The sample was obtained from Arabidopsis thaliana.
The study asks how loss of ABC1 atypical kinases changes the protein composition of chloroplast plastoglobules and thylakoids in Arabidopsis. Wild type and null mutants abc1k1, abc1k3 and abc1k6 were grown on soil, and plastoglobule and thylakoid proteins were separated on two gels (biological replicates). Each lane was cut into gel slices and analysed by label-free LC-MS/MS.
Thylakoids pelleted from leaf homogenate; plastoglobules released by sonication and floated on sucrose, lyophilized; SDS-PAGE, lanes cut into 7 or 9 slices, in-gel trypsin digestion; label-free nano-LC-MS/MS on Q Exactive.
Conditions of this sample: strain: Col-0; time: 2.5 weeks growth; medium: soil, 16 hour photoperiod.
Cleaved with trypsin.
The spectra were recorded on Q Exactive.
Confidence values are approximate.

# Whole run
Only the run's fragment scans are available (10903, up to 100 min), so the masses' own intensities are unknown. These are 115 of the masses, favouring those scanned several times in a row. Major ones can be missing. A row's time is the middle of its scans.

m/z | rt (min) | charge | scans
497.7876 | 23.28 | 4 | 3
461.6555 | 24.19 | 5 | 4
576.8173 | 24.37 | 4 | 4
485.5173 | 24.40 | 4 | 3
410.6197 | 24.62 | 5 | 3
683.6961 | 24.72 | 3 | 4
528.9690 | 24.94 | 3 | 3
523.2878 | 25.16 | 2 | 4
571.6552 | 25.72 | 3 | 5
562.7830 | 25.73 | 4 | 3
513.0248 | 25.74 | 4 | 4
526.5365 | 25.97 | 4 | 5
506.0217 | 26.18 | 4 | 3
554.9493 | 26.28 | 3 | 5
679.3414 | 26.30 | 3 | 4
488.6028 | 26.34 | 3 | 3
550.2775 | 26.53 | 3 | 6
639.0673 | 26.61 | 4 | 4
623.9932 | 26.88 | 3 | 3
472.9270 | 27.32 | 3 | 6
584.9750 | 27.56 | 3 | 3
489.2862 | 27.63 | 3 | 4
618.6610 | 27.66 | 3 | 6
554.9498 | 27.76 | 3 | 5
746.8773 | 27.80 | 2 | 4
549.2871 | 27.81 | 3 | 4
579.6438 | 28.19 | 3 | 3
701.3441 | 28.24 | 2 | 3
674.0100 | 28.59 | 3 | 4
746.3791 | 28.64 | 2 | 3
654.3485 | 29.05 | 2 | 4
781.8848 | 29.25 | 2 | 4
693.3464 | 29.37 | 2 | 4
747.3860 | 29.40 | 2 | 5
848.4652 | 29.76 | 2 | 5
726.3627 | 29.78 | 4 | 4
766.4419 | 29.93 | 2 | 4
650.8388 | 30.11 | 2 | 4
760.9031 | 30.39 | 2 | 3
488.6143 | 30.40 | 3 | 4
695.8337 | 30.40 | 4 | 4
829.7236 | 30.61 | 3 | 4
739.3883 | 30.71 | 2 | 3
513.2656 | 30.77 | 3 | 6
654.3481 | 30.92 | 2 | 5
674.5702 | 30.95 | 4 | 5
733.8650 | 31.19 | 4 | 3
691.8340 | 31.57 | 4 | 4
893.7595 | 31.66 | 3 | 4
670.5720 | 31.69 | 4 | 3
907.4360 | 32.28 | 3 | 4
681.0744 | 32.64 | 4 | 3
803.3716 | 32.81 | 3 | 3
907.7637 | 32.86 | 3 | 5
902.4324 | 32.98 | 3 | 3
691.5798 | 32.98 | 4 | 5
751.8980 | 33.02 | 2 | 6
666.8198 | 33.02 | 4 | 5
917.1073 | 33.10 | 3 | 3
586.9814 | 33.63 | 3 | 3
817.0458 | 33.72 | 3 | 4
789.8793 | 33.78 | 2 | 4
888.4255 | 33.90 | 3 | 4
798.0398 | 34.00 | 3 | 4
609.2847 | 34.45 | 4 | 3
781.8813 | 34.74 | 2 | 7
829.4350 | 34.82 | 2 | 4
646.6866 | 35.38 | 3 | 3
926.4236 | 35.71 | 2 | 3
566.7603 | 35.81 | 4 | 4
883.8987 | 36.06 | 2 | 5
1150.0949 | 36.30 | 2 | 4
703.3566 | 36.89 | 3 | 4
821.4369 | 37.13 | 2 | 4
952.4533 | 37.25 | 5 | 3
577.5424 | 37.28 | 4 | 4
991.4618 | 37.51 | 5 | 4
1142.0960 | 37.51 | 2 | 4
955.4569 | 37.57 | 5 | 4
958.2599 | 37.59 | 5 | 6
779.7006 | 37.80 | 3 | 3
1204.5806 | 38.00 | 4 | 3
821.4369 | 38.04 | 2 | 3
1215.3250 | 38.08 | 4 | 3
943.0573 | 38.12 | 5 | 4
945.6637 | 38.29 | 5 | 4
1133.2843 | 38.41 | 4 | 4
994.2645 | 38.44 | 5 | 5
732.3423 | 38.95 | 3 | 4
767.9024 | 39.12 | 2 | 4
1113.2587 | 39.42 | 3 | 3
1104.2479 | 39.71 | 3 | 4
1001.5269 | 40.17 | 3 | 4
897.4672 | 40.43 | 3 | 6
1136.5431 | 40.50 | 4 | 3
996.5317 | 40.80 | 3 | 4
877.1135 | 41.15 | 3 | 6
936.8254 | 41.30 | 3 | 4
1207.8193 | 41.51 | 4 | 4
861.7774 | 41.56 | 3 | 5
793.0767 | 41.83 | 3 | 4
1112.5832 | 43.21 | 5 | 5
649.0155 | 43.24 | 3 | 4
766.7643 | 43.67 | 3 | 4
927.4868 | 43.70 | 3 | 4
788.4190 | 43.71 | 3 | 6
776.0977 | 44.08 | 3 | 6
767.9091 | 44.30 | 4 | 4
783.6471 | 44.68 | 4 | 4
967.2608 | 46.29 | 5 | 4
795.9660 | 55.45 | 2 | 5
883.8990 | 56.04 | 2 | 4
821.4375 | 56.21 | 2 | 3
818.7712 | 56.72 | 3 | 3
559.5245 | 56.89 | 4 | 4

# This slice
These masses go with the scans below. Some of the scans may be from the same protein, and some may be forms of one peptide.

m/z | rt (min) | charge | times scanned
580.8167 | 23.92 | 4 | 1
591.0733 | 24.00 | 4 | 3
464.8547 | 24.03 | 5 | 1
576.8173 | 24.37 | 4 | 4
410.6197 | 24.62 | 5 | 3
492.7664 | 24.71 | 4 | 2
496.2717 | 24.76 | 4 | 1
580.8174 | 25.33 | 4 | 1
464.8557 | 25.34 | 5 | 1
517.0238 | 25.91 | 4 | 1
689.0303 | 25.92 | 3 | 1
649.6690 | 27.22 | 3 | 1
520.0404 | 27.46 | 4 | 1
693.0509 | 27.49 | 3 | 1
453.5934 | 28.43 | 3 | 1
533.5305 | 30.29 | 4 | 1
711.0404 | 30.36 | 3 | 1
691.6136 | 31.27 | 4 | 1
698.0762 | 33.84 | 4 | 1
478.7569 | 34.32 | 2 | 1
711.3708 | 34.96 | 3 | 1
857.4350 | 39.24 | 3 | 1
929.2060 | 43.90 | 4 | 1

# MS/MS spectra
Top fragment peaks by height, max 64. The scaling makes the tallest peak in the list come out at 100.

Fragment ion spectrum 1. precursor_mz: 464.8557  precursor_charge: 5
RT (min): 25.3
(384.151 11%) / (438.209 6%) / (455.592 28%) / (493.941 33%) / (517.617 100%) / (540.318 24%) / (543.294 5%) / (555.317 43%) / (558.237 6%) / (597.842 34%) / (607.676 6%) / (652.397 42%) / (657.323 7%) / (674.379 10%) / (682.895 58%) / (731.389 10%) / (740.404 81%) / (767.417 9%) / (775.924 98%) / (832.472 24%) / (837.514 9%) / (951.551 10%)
Identified fragments:
652.40	y5
837.51	y7 +GK
951.55	y8 +N
540.32	y9^2 +K
597.84	y10^2 +D
682.90	y12^2 +GI
455.59	y12^3
740.40	y13^2 +D
493.94	y13^3
775.92	y14^2 +A
517.62	y14^3
832.47	y15^2 +I
555.32	y15^3
657.32	b7
674.38	y12-NH3^2
731.39	y13-H2O^2
767.42	y14-NH3^2
384.15	b4-H2O
Shortlist:
* EGQSVGVIADGIDKNGKPH(+15.99)KVR (prob. 0.25)
* EGQSVGVIADGIDKNGKP(+15.99)HKVR (prob. 0.15)
* anything else (prob. 0.60)
Localization is not certain.

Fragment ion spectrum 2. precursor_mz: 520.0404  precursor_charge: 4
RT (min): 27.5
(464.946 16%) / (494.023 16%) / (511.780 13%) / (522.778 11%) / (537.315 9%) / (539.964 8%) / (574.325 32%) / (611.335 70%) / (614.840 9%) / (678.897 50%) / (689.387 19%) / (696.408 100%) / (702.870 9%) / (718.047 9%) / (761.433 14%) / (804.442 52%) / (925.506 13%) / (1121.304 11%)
Identified fragments:
689.39	y6
925.51	y8 +HV
696.41	y12^2
804.44	y14^2 +SE
574.33	y15^3 +L
Shortlist:
* NLELSEPIKQHVEEKVGK (prob. 0.90)

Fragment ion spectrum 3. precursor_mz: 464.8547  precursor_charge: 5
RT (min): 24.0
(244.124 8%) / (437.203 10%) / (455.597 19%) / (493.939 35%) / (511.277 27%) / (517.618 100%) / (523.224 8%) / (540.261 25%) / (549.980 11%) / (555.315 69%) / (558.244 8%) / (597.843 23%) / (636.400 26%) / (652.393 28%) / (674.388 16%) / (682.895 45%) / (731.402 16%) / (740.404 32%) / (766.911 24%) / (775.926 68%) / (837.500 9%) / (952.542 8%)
Identified fragments:
652.39	y5
837.50	y7 +GK
597.84	y10^2 +DKN
682.90	y12^2 +GI
455.60	y12^3
740.40	y13^2 +D
493.94	y13^3
775.93	y14^2 +A
517.62	y14^3
555.32	y15^3 +I
558.24	b6
674.39	y12-NH3^2
731.40	y13-H2O^2
766.91	y14-H2O^2
Shortlist:
* EGQSVGVIADGIDKNGKPH(+15.99)KVR (prob. 0.25)
* EGQSVGVIADGIDKNGKP(+15.99)HKVR (prob. 0.15)
* anything else (prob. 0.60)
Localization is not certain.

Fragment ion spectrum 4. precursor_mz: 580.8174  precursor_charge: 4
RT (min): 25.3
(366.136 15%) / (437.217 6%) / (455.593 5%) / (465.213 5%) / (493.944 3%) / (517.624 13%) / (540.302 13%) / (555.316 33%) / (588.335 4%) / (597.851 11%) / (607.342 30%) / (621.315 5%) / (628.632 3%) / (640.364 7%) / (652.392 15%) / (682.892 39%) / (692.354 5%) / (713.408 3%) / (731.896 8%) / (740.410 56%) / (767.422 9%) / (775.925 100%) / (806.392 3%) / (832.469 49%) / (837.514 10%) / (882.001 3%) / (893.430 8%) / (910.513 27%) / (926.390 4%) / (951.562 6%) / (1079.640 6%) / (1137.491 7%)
Identified fragments:
652.39	y5
837.51	y7 +GK
951.56	y8 +N
1079.64	y9 +K
682.89	y12^2 +GID
455.59	y12^3
740.41	y13^2 +D
493.94	y13^3
775.93	y14^2 +A
517.62	y14^3
832.47	y15^2 +I
555.32	y15^3
882.00	y16^2 +V
588.34	y16^3
910.51	y17^2 +G
607.34	y17^3
640.36	y18^3 +V
731.90	y13-NH3^2
767.42	y14-NH3^2
Shortlist:
* EGQSVGVIADGIDKNGKPH(+15.99)KVR (prob. 0.45)
* EGQSVGVIADGIDKNGKP(+15.99)HKVR (prob. 0.30)
* anything else (prob. 0.25)
Localization is not certain.

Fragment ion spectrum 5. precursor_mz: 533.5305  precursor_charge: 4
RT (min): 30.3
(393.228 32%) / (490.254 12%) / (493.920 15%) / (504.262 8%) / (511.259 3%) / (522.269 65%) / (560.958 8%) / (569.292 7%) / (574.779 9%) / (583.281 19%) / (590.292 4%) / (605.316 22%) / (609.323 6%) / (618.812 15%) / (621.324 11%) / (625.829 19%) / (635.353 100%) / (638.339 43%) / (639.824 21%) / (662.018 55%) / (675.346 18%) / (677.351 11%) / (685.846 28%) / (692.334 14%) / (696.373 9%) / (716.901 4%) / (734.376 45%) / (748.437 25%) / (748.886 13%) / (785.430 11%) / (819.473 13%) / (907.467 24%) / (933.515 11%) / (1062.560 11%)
Identified fragments:
393.23	y3 +FAR
522.27	y4 +E
635.35	y5 +L
748.44	y6 +L
819.47	y7 +A
933.52	y8 +N
1062.56	y9 +E
716.90	y12^2 +NKK
785.43	y13^2 +H
907.47	y15^2 +DE
605.32	y15^3
638.34	y16^3 +V
662.02	y17^3 +A
692.33	b12^2
748.89	b13^2 +L
504.26	y4-H2O
Shortlist:
* FAVDEHNKKENALLEFAR (prob. 0.99)

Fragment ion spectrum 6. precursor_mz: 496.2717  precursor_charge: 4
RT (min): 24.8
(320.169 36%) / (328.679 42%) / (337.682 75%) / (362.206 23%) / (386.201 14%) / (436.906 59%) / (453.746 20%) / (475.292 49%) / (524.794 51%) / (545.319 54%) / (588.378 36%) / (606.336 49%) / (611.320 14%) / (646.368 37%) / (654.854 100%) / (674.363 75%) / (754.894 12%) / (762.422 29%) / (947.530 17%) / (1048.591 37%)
Identified fragments:
362.21	y3 +NTK
475.29	y4 +L
588.38	y5 +L
762.42	y6 +C(+71.04)
947.53	y8 +GK
1048.59	y9 +T
524.79	y9^2
606.34	y10^2 +Y
654.85	y11^2 +P
436.91	y11^3
320.17	b2 +YR
545.32	b4 +PK
674.36	b5 +E
337.68	b5^2
328.68	b5-H2O^2
646.37	a5
Shortlist:
* YRPKEPYTGKC(+71.04)LLNTK (prob. 0.90)

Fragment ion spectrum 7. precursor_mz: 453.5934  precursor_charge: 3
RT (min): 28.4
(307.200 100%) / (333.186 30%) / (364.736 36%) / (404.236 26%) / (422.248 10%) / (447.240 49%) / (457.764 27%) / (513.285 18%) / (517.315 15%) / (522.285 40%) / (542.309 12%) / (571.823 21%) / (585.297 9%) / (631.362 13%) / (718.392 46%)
Identified fragments:
333.19	y2 +WK
404.24	y3 +A
517.32	y4 +L
631.36	y5 +N
718.39	y6 +S
542.31	b4
Shortlist:
* HKLYVSNLAWK (prob. 0.99)

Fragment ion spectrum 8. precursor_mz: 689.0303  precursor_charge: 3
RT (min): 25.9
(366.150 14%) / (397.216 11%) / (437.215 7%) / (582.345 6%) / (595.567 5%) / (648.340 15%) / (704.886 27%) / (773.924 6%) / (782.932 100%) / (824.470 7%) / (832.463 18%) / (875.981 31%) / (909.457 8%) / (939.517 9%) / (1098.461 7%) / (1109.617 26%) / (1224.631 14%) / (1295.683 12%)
Identified fragments:
397.22	y3 +PH(+15.99)K
582.35	y5 +GK
824.47	y7 +KN
939.52	y8 +D
1109.62	y10 +GI
1224.63	y11 +D
1295.68	y12 +A
648.34	y12^2
704.89	y13^2 +I
782.93	y15^2 +GV
832.46	y16^2 +V
875.98	y17^2 +S
773.92	y15-H2O^2
Shortlist:
* EGQSVGVIADGIDKNGKPH(+15.99)K (prob. 0.45)
* EGQSVGVIADGIDKNGKP(+15.99)HK (prob. 0.30)
* anything else (prob. 0.25)
Localization is not certain.

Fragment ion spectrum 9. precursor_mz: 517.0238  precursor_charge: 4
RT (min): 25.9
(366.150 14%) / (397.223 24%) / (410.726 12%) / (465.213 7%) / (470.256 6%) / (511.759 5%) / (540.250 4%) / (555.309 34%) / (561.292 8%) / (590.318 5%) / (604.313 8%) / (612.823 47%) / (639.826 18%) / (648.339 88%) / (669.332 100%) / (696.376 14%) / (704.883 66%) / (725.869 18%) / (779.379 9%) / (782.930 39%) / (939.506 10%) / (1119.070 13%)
Identified fragments:
397.22	y3 +PH(+15.99)K
696.38	y6 +NGK
939.51	y8 +DK
470.26	y8^2
555.31	y10^2 +GI
612.82	y11^2 +D
648.34	y12^2 +A
704.88	y13^2 +I
782.93	y15^2 +GV
604.31	y11-NH3^2
639.83	y12-NH3^2
540.25	b6-H2O
Shortlist:
* EGQSVGVIADGIDKNGKPH(+15.99)K (prob. 0.25)
* EGQSVGVIADGIDKNGKP(+15.99)HK (prob. 0.15)
* anything else (prob. 0.60)
Localization is not certain.

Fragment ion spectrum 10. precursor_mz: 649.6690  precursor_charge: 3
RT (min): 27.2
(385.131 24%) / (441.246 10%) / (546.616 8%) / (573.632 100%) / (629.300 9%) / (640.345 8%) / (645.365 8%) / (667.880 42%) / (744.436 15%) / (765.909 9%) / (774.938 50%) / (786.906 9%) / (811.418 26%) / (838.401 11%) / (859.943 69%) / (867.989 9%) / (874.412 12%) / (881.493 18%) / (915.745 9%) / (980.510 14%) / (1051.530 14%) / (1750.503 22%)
Identified fragments:
645.37	y6
744.44	y7 +V
881.49	y8 +H
441.25	y8^2
667.88	y12^2
811.42	y15^2 +GDD
859.94	y16^2 +P
573.63	y16^3
Shortlist:
* EVPGDDPEVKHVAEQAVK (prob. 0.90)

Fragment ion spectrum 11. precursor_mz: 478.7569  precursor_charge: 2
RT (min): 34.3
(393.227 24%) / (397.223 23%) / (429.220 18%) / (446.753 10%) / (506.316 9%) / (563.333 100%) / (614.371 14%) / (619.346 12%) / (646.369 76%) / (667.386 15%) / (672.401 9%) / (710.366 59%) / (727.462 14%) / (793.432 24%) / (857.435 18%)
Identified fragments:
393.23	y3 +FAR
506.32	y4 +L
563.33	y5 +G
710.37	y6 +M(+15.99)
857.44	y7 +F
429.22	y7^2
646.37	y6-CH4SO
397.22	y7-CH4SO^2
Shortlist:
* VFM(+15.99)GLFAR (prob. 0.99)

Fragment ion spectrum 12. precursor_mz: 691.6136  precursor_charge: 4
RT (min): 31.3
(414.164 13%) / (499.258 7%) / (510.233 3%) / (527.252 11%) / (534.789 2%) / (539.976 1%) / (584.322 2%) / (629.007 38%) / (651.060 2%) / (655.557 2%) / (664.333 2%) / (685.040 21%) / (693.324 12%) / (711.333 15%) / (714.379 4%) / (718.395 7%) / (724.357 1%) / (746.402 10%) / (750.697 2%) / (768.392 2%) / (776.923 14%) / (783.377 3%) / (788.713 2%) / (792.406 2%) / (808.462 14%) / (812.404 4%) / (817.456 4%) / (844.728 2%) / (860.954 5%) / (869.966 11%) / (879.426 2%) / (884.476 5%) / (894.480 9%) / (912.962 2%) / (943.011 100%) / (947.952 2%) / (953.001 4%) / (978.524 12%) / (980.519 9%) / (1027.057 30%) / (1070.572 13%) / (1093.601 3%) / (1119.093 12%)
Identified fragments:
718.40	y6
817.46	y7 +V
980.52	y8 +Y
1093.60	y9 +L
808.46	y13^2
894.48	y15^2 +GD
943.01	y16^2 +P
629.01	y16^3
978.52	y17^2 +A
1027.06	y18^2 +P
685.04	y18^3
1070.57	y19^2 +S
1119.09	y20^2 +P
746.40	y20^3
414.16	b4
527.25	b5 +L
711.33	b7 +PS
879.43	b9 +PA
693.32	b7-H2O
Shortlist:
* SPNDLPSPAPGDTRHKLYVSNLAWK (prob. 0.99)

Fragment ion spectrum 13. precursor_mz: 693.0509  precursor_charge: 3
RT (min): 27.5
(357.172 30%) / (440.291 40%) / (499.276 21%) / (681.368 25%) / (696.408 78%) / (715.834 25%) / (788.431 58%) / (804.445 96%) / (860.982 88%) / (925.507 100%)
The same neutral mass as scan 2, in a different charge state and at about the same time. Recurring here: scan 2's y8, y12^2 and y14^2.
Identified fragments:
925.51	y8
696.41	y12^2
804.45	y14^2 +SE
860.98	y15^2 +L
357.17	b3 +NLE
Shortlist:
* NLELSEPIKQHVEEKVGK (prob. 0.60)
* anything else (prob. 0.40)

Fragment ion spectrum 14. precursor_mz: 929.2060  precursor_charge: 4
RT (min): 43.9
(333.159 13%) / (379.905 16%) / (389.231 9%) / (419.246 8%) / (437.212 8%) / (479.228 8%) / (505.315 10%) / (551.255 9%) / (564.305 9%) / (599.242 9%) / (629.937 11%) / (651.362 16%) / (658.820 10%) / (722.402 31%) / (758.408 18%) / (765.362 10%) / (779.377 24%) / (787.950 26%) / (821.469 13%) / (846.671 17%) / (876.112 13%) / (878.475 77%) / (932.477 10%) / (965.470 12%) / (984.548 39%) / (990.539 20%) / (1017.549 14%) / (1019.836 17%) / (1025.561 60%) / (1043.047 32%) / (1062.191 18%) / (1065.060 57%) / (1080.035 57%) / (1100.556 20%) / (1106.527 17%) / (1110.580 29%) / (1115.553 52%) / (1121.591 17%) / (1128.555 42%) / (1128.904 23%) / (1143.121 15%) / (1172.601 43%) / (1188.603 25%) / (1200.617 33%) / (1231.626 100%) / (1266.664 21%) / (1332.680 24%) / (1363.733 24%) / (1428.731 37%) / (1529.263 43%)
Identified fragments:
651.36	y5
722.40	y6 +A
821.47	y7 +V
1025.56	y9 +FG
1065.06	y18^2
1231.63	y21^2 +SM(+15.99)V
333.16	b3 +AFN
Shortlist:
* AFNPTQAEETYSM(+15.99)VTANRFWSQIFGVAFSNKR (prob. 0.90)

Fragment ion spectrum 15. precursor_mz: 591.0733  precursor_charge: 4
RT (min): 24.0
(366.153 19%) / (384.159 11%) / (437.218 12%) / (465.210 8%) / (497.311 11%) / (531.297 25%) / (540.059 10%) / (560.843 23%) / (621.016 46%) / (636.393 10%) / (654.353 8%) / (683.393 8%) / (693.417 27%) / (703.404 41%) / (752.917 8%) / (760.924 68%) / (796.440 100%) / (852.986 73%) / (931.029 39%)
Identified fragments:
693.42	y5
560.84	y9^2
703.40	y12^2 +GID
760.92	y13^2 +D
796.44	y14^2 +A
531.30	y14^3
852.99	y15^2 +I
931.03	y17^2 +GV
621.02	y17^3
384.16	b4-H2O
Shortlist:
* EGQSVGVIADGIDKNGKPHK(+57.02)VR (prob. 0.20)
* EGQSVGVIADGIDKNGKPH(+57.02)KVR (prob. 0.15)
* anything else (prob. 0.65)
Localization is not certain.

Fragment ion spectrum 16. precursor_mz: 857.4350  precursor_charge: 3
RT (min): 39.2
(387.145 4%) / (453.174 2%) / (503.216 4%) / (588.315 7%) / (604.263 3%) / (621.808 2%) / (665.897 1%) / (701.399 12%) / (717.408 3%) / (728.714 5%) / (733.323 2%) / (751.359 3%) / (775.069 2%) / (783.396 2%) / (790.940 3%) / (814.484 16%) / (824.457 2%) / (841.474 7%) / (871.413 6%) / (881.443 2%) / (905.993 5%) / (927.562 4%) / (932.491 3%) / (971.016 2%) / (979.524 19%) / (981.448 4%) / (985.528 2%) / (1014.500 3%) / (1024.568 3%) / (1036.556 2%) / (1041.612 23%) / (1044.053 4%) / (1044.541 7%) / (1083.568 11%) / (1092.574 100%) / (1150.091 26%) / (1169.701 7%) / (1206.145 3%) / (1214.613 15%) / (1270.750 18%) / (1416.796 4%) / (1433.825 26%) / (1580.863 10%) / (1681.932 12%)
Identified fragments:
588.32	y5
701.40	y6 +L
814.48	y7 +L
927.56	y8 +I
1041.61	y9 +N
1169.70	y10 +K
1270.75	y11 +T
1433.83	y12 +Y
717.41	y12^2
1580.86	y13 +F
790.94	y13^2
1681.93	y14 +T
841.47	y14^2
905.99	y15^2 +E
979.52	y16^2 +F
1044.05	y17^2 +E
1092.57	y18^2 +P
1150.09	y19^2 +D
1214.61	y20^2 +E
387.15	b4
1024.57	y9-NH3
1416.80	y12-NH3
971.02	y16-NH3^2
1083.57	y18-H2O^2
503.22	internal PEFE
604.26	internal PEFET
Shortlist:
* AAEDPEFETFYTKNILLNEGIR (prob. 0.99)

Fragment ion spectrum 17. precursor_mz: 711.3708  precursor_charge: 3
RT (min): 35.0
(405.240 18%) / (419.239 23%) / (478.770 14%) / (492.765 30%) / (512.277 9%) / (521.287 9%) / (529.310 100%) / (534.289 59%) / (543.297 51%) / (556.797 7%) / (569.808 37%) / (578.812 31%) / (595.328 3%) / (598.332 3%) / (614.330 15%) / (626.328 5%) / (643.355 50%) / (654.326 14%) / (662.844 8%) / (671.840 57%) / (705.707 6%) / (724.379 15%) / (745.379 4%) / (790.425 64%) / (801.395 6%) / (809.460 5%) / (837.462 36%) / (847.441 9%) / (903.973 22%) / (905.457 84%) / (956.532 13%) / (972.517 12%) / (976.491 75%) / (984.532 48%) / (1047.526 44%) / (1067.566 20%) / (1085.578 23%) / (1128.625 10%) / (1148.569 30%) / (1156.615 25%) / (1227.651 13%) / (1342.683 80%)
Identified fragments:
529.31	y5
643.36	y6 +N
790.43	y7 +F
905.46	y8 +D
976.49	y9 +A
1047.53	y10 +A
1148.57	y11 +T
847.44	y15^2
903.97	y16^2 +L
972.52	y17^2 +H
595.33	b5
724.38	b6 +E
837.46	b7 +L
419.24	b7^2
984.53	b8 +F
492.77	b8^2
1085.58	b9 +T
543.30	b9^2
1156.62	b10 +A
578.81	b10^2
1227.65	b11 +A
614.33	b11^2
1342.68	b12 +D
671.84	b12^2
745.38	b13^2 +F
626.33	y6-NH3
1067.57	b9-H2O
534.29	b9-H2O^2
569.81	b10-H2O^2
662.84	b12-H2O^2
956.53	a8
1128.63	a10
Shortlist:
* STHLRELFTAADFNPVSAR (prob. 0.99)

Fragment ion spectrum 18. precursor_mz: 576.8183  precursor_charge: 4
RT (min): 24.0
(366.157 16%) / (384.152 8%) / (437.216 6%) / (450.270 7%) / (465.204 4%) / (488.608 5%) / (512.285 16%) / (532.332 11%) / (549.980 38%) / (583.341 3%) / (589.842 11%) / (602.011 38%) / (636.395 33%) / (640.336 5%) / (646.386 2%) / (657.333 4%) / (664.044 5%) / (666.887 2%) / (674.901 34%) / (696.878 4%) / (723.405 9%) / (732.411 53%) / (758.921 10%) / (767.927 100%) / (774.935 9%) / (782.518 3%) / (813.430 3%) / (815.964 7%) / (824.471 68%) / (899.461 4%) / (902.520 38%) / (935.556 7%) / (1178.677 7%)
Identified fragments:
636.40	y5
935.56	y8 +NGK
532.33	y9^2 +K
1178.68	y10 +D
589.84	y10^2
646.39	y11^2 +I
674.90	y12^2 +G
450.27	y12^3
732.41	y13^2 +D
488.61	y13^3
767.93	y14^2 +A
512.29	y14^3
824.47	y15^2 +I
549.98	y15^3
902.52	y17^2 +GV
602.01	y17^3
664.04	y19^3 +SV
657.33	b7
723.41	y13-H2O^2
758.92	y14-H2O^2
815.96	y15-NH3^2
384.15	b4-H2O
Shortlist:
* EGQSVGVIADGIDKNGKPHKVR (prob. 0.99)

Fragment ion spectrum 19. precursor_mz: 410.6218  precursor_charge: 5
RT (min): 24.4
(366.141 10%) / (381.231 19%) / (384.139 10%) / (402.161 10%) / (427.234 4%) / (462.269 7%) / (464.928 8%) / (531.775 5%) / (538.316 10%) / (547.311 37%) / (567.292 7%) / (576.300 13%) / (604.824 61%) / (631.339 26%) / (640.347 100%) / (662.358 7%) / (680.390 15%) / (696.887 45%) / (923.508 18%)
Compared with scan 18, the neutral mass is about 255.17 Da lighter. Shifted by that mass, divided by the ion's charge: that scan's b7 to 402.16 (b4 here), y5 to 381.23 (y3 here), y8 to 680.39 (y6 here), y10 to 923.51 (y8 here), y12^2 to 547.31 (y10^2 here).
Identified fragments:
381.23	y3 +PHK
680.39	y6 +NGK
923.51	y8 +DK
547.31	y10^2 +GI
604.82	y11^2 +D
640.35	y12^2 +A
427.23	y12^3
696.89	y13^2 +I
464.93	y13^3
402.16	b4
538.32	y10-H2O^2
631.34	y12-H2O^2
Shortlist:
* EGQSVGVIADGIDKNGKPHK (prob. 0.90)

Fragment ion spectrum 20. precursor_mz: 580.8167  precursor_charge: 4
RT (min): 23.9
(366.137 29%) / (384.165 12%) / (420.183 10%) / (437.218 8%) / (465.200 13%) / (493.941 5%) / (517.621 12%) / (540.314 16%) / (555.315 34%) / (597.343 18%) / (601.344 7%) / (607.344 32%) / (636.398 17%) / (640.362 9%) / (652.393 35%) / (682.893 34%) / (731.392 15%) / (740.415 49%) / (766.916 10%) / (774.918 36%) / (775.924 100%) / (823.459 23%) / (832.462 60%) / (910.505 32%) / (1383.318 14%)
Identified fragments:
652.39	y5
682.89	y12^2
740.42	y13^2 +D
493.94	y13^3
775.92	y14^2 +A
517.62	y14^3
832.46	y15^2 +I
555.32	y15^3
910.51	y17^2 +GV
607.34	y17^3
640.36	y18^3 +V
731.39	y13-H2O^2
766.92	y14-H2O^2
823.46	y15-H2O^2
Shortlist:
* EGQSVGVIADGIDKNGKPH(+15.99)KVR (prob. 0.20)
* EGQSVGVIADGIDKNGKP(+15.99)HKVR (prob. 0.15)
* anything else (prob. 0.65)
Localization is not certain.

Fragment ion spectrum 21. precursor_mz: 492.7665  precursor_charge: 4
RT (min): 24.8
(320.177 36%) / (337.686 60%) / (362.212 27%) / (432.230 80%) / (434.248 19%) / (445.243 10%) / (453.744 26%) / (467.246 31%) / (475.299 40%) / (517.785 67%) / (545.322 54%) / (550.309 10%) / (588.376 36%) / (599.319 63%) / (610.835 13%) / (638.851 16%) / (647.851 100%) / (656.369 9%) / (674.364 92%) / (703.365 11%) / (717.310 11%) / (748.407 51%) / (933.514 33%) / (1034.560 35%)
Compared with scan 6, the neutral mass is about 14.02 Da lighter. Shared peaks include scan 6's b2, b4, b5, b5^2 and y5. Moved by the same mass, divided by the ion's charge: that scan's y6 to 748.41, y8 to 933.51, y9 to 1034.56, y9^2 to 517.79, y10^2 to 599.32.
Identified fragments:
588.38	y5
748.41	y6 +C(+57.02)
933.51	y8 +GK
1034.56	y9 +T
517.79	y9^2
599.32	y10^2 +Y
647.85	y11^2 +P
432.23	y11^3
320.18	b2 +YR
545.32	b4 +PK
674.36	b5 +E
337.69	b5^2
610.84	b10^2
638.85	y11-H2O^2
703.37	y12-H2O^2
Shortlist:
* YRPKEPYTGKC(+57.02)LLNTK (prob. 0.99)

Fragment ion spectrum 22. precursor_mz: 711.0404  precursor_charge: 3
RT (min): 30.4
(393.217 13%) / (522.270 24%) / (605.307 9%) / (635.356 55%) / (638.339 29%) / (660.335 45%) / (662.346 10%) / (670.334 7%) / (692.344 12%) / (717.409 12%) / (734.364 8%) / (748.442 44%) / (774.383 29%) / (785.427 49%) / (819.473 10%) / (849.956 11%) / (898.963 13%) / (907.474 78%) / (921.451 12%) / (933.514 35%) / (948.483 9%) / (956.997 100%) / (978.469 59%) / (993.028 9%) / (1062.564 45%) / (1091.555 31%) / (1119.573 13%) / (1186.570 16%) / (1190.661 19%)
Same neutral mass as scan 5, in a different charge state and at about the same time. Shared peaks include that scan's y5, y6, y7, y8, y9, y13^2, y15^2 and y16^3.
Identified fragments:
393.22	y3 +FAR
522.27	y4 +E
635.36	y5 +L
748.44	y6 +L
819.47	y7 +A
933.51	y8 +N
1062.56	y9 +E
1190.66	y10 +K
785.43	y13^2 +HNK
849.96	y14^2 +E
907.47	y15^2 +D
957.00	y16^2 +V
638.34	y16^3
692.34	b12^2
898.96	y15-NH3^2
948.48	y16-NH3^2
Shortlist:
* FAVDEHNKKENALLEFAR (prob. 0.99)

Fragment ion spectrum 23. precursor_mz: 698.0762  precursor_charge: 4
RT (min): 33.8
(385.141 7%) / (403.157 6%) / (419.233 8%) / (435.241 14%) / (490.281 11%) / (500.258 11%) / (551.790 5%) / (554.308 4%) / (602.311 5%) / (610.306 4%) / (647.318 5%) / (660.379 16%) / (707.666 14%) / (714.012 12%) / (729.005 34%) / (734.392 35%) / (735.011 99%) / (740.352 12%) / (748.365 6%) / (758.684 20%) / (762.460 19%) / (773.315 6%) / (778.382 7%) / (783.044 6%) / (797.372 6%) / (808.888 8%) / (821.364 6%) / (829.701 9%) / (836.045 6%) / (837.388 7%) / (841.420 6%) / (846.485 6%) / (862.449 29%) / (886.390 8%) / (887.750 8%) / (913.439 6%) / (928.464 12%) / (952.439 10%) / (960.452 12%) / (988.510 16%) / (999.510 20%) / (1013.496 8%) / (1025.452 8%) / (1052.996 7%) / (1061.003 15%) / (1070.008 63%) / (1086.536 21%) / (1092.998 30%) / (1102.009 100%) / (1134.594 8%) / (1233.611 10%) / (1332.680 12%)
Identified fragments:
435.24	y3 +PYR
734.39	y6 +GEI
862.45	y7 +Q
999.51	y8 +H
500.26	y8^2
1086.54	y9 +S
1233.61	y10 +F
1332.68	y11 +V
740.35	y12^2 +M(+15.99)
808.89	y13^2 +H
960.45	y15^2 +TW(+15.99)
1102.01	y18^2 +PGE
735.01	y18^3
758.68	y19^3 +A
1070.01	y18-CH4SO^2
1093.00	y18-H2O^2
Shortlist:
* ITADDAPGETW(+15.99)HM(+15.99)VFSHQGEIPYR (prob. 0.35)
* ITADDAP(+15.99)GETWHM(+15.99)VFSHQGEIPYR (prob. 0.25)
* anything else (prob. 0.40)
Localization is not certain.

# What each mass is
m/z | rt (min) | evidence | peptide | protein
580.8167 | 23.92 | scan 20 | EGQSVGVIADGIDKNGKPH(+15.99)KVR (only a guess) | LFNR2, if the peptide is right
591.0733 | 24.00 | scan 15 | EGQSVGVIADGIDKNGKPHK(+57.02)VR (only a guess) | LFNR2, if the peptide is right
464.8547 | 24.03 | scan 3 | EGQSVGVIADGIDKNGKPH(+15.99)KVR (only a guess) | LFNR2, if the peptide is right
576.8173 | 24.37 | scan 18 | EGQSVGVIADGIDKNGKPHKVR | LFNR2
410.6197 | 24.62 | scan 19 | EGQSVGVIADGIDKNGKPHK | LFNR2
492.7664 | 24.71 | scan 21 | YRPKEPYTGKC(+57.02)LLNTK | LFNR2
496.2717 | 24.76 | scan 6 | YRPKEPYTGKC(+71.04)LLNTK | LFNR2
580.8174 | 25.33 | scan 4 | EGQSVGVIADGIDKNGKPH(+15.99)KVR (only a guess) | LFNR2, if the peptide is right
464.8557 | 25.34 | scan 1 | EGQSVGVIADGIDKNGKPH(+15.99)KVR (only a guess) | LFNR2, if the peptide is right
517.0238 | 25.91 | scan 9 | EGQSVGVIADGIDKNGKPH(+15.99)K (only a guess) | LFNR2, if the peptide is right
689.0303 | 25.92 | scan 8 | EGQSVGVIADGIDKNGKPH(+15.99)K (only a guess) | LFNR2, if the peptide is right
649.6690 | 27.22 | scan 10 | EVPGDDPEVKHVAEQAVK | CYS6
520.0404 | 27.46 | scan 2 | NLELSEPIKQHVEEKVGK | Similarity to ribosomal protein 30S subunit (Q9FLV3)
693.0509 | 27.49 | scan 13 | NLELSEPIKQHVEEKVGK (uncertain) | Similarity to ribosomal protein 30S subunit (Q9FLV3), if the peptide is right
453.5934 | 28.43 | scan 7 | HKLYVSNLAWK | RRM domain-containing protein (A0A178W0G5)
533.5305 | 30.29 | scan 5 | FAVDEHNKKENALLEFAR | CYS6
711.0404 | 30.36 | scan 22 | FAVDEHNKKENALLEFAR | CYS6
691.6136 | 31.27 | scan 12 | SPNDLPSPAPGDTRHKLYVSNLAWK | RRM domain-containing protein (A0A178W0G5)
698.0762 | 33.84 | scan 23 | ITADDAPGETW(+15.99)HM(+15.99)VFSHQGEIPYR (only a guess) | LFNR2, if the peptide is right
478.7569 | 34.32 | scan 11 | VFM(+15.99)GLFAR | Beta-carotene isomerase D27-like C-terminal domain-containing protein (A0A5S9WS17)
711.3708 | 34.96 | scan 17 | STHLRELFTAADFNPVSAR | RRM domain-containing protein (A0A178W0G5)
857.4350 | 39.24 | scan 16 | AAEDPEFETFYTKNILLNEGIR | psbD
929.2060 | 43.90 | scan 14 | AFNPTQAEETYSM(+15.99)VTANRFWSQIFGVAFSNKR | psbD

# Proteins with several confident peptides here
- Scans 5, 10 and 22: 2 peptides of Cysteine proteinase inhibitor 6 (CYS6, Q8H0X6). These scans cover residues 58-75 and 149-166 of its 234 residues.
- Scans 6, 18, 19 and 21: 3 peptides of Ferredoxin--NADP reductase, leaf isozyme 2, chloroplastic (LFNR2, Q8W493). These scans cover residues 87-102 and 127-148 of its 369 residues. Scans 1, 3, 4, 8, 9, 15, 20 and 23 may belong here too.
- Scans 7, 12 and 17: 3 peptides of RRM domain-containing protein (AXX17_At2g31980, A0A178W0G5). These scans cover residues 180-204 and 207-225 of its 308 residues.
- Scans 14 and 16: 2 peptides of Photosystem II D2 protein (psbD, P56761). These scans cover residues 235-266 and 306-327 of its 353 residues.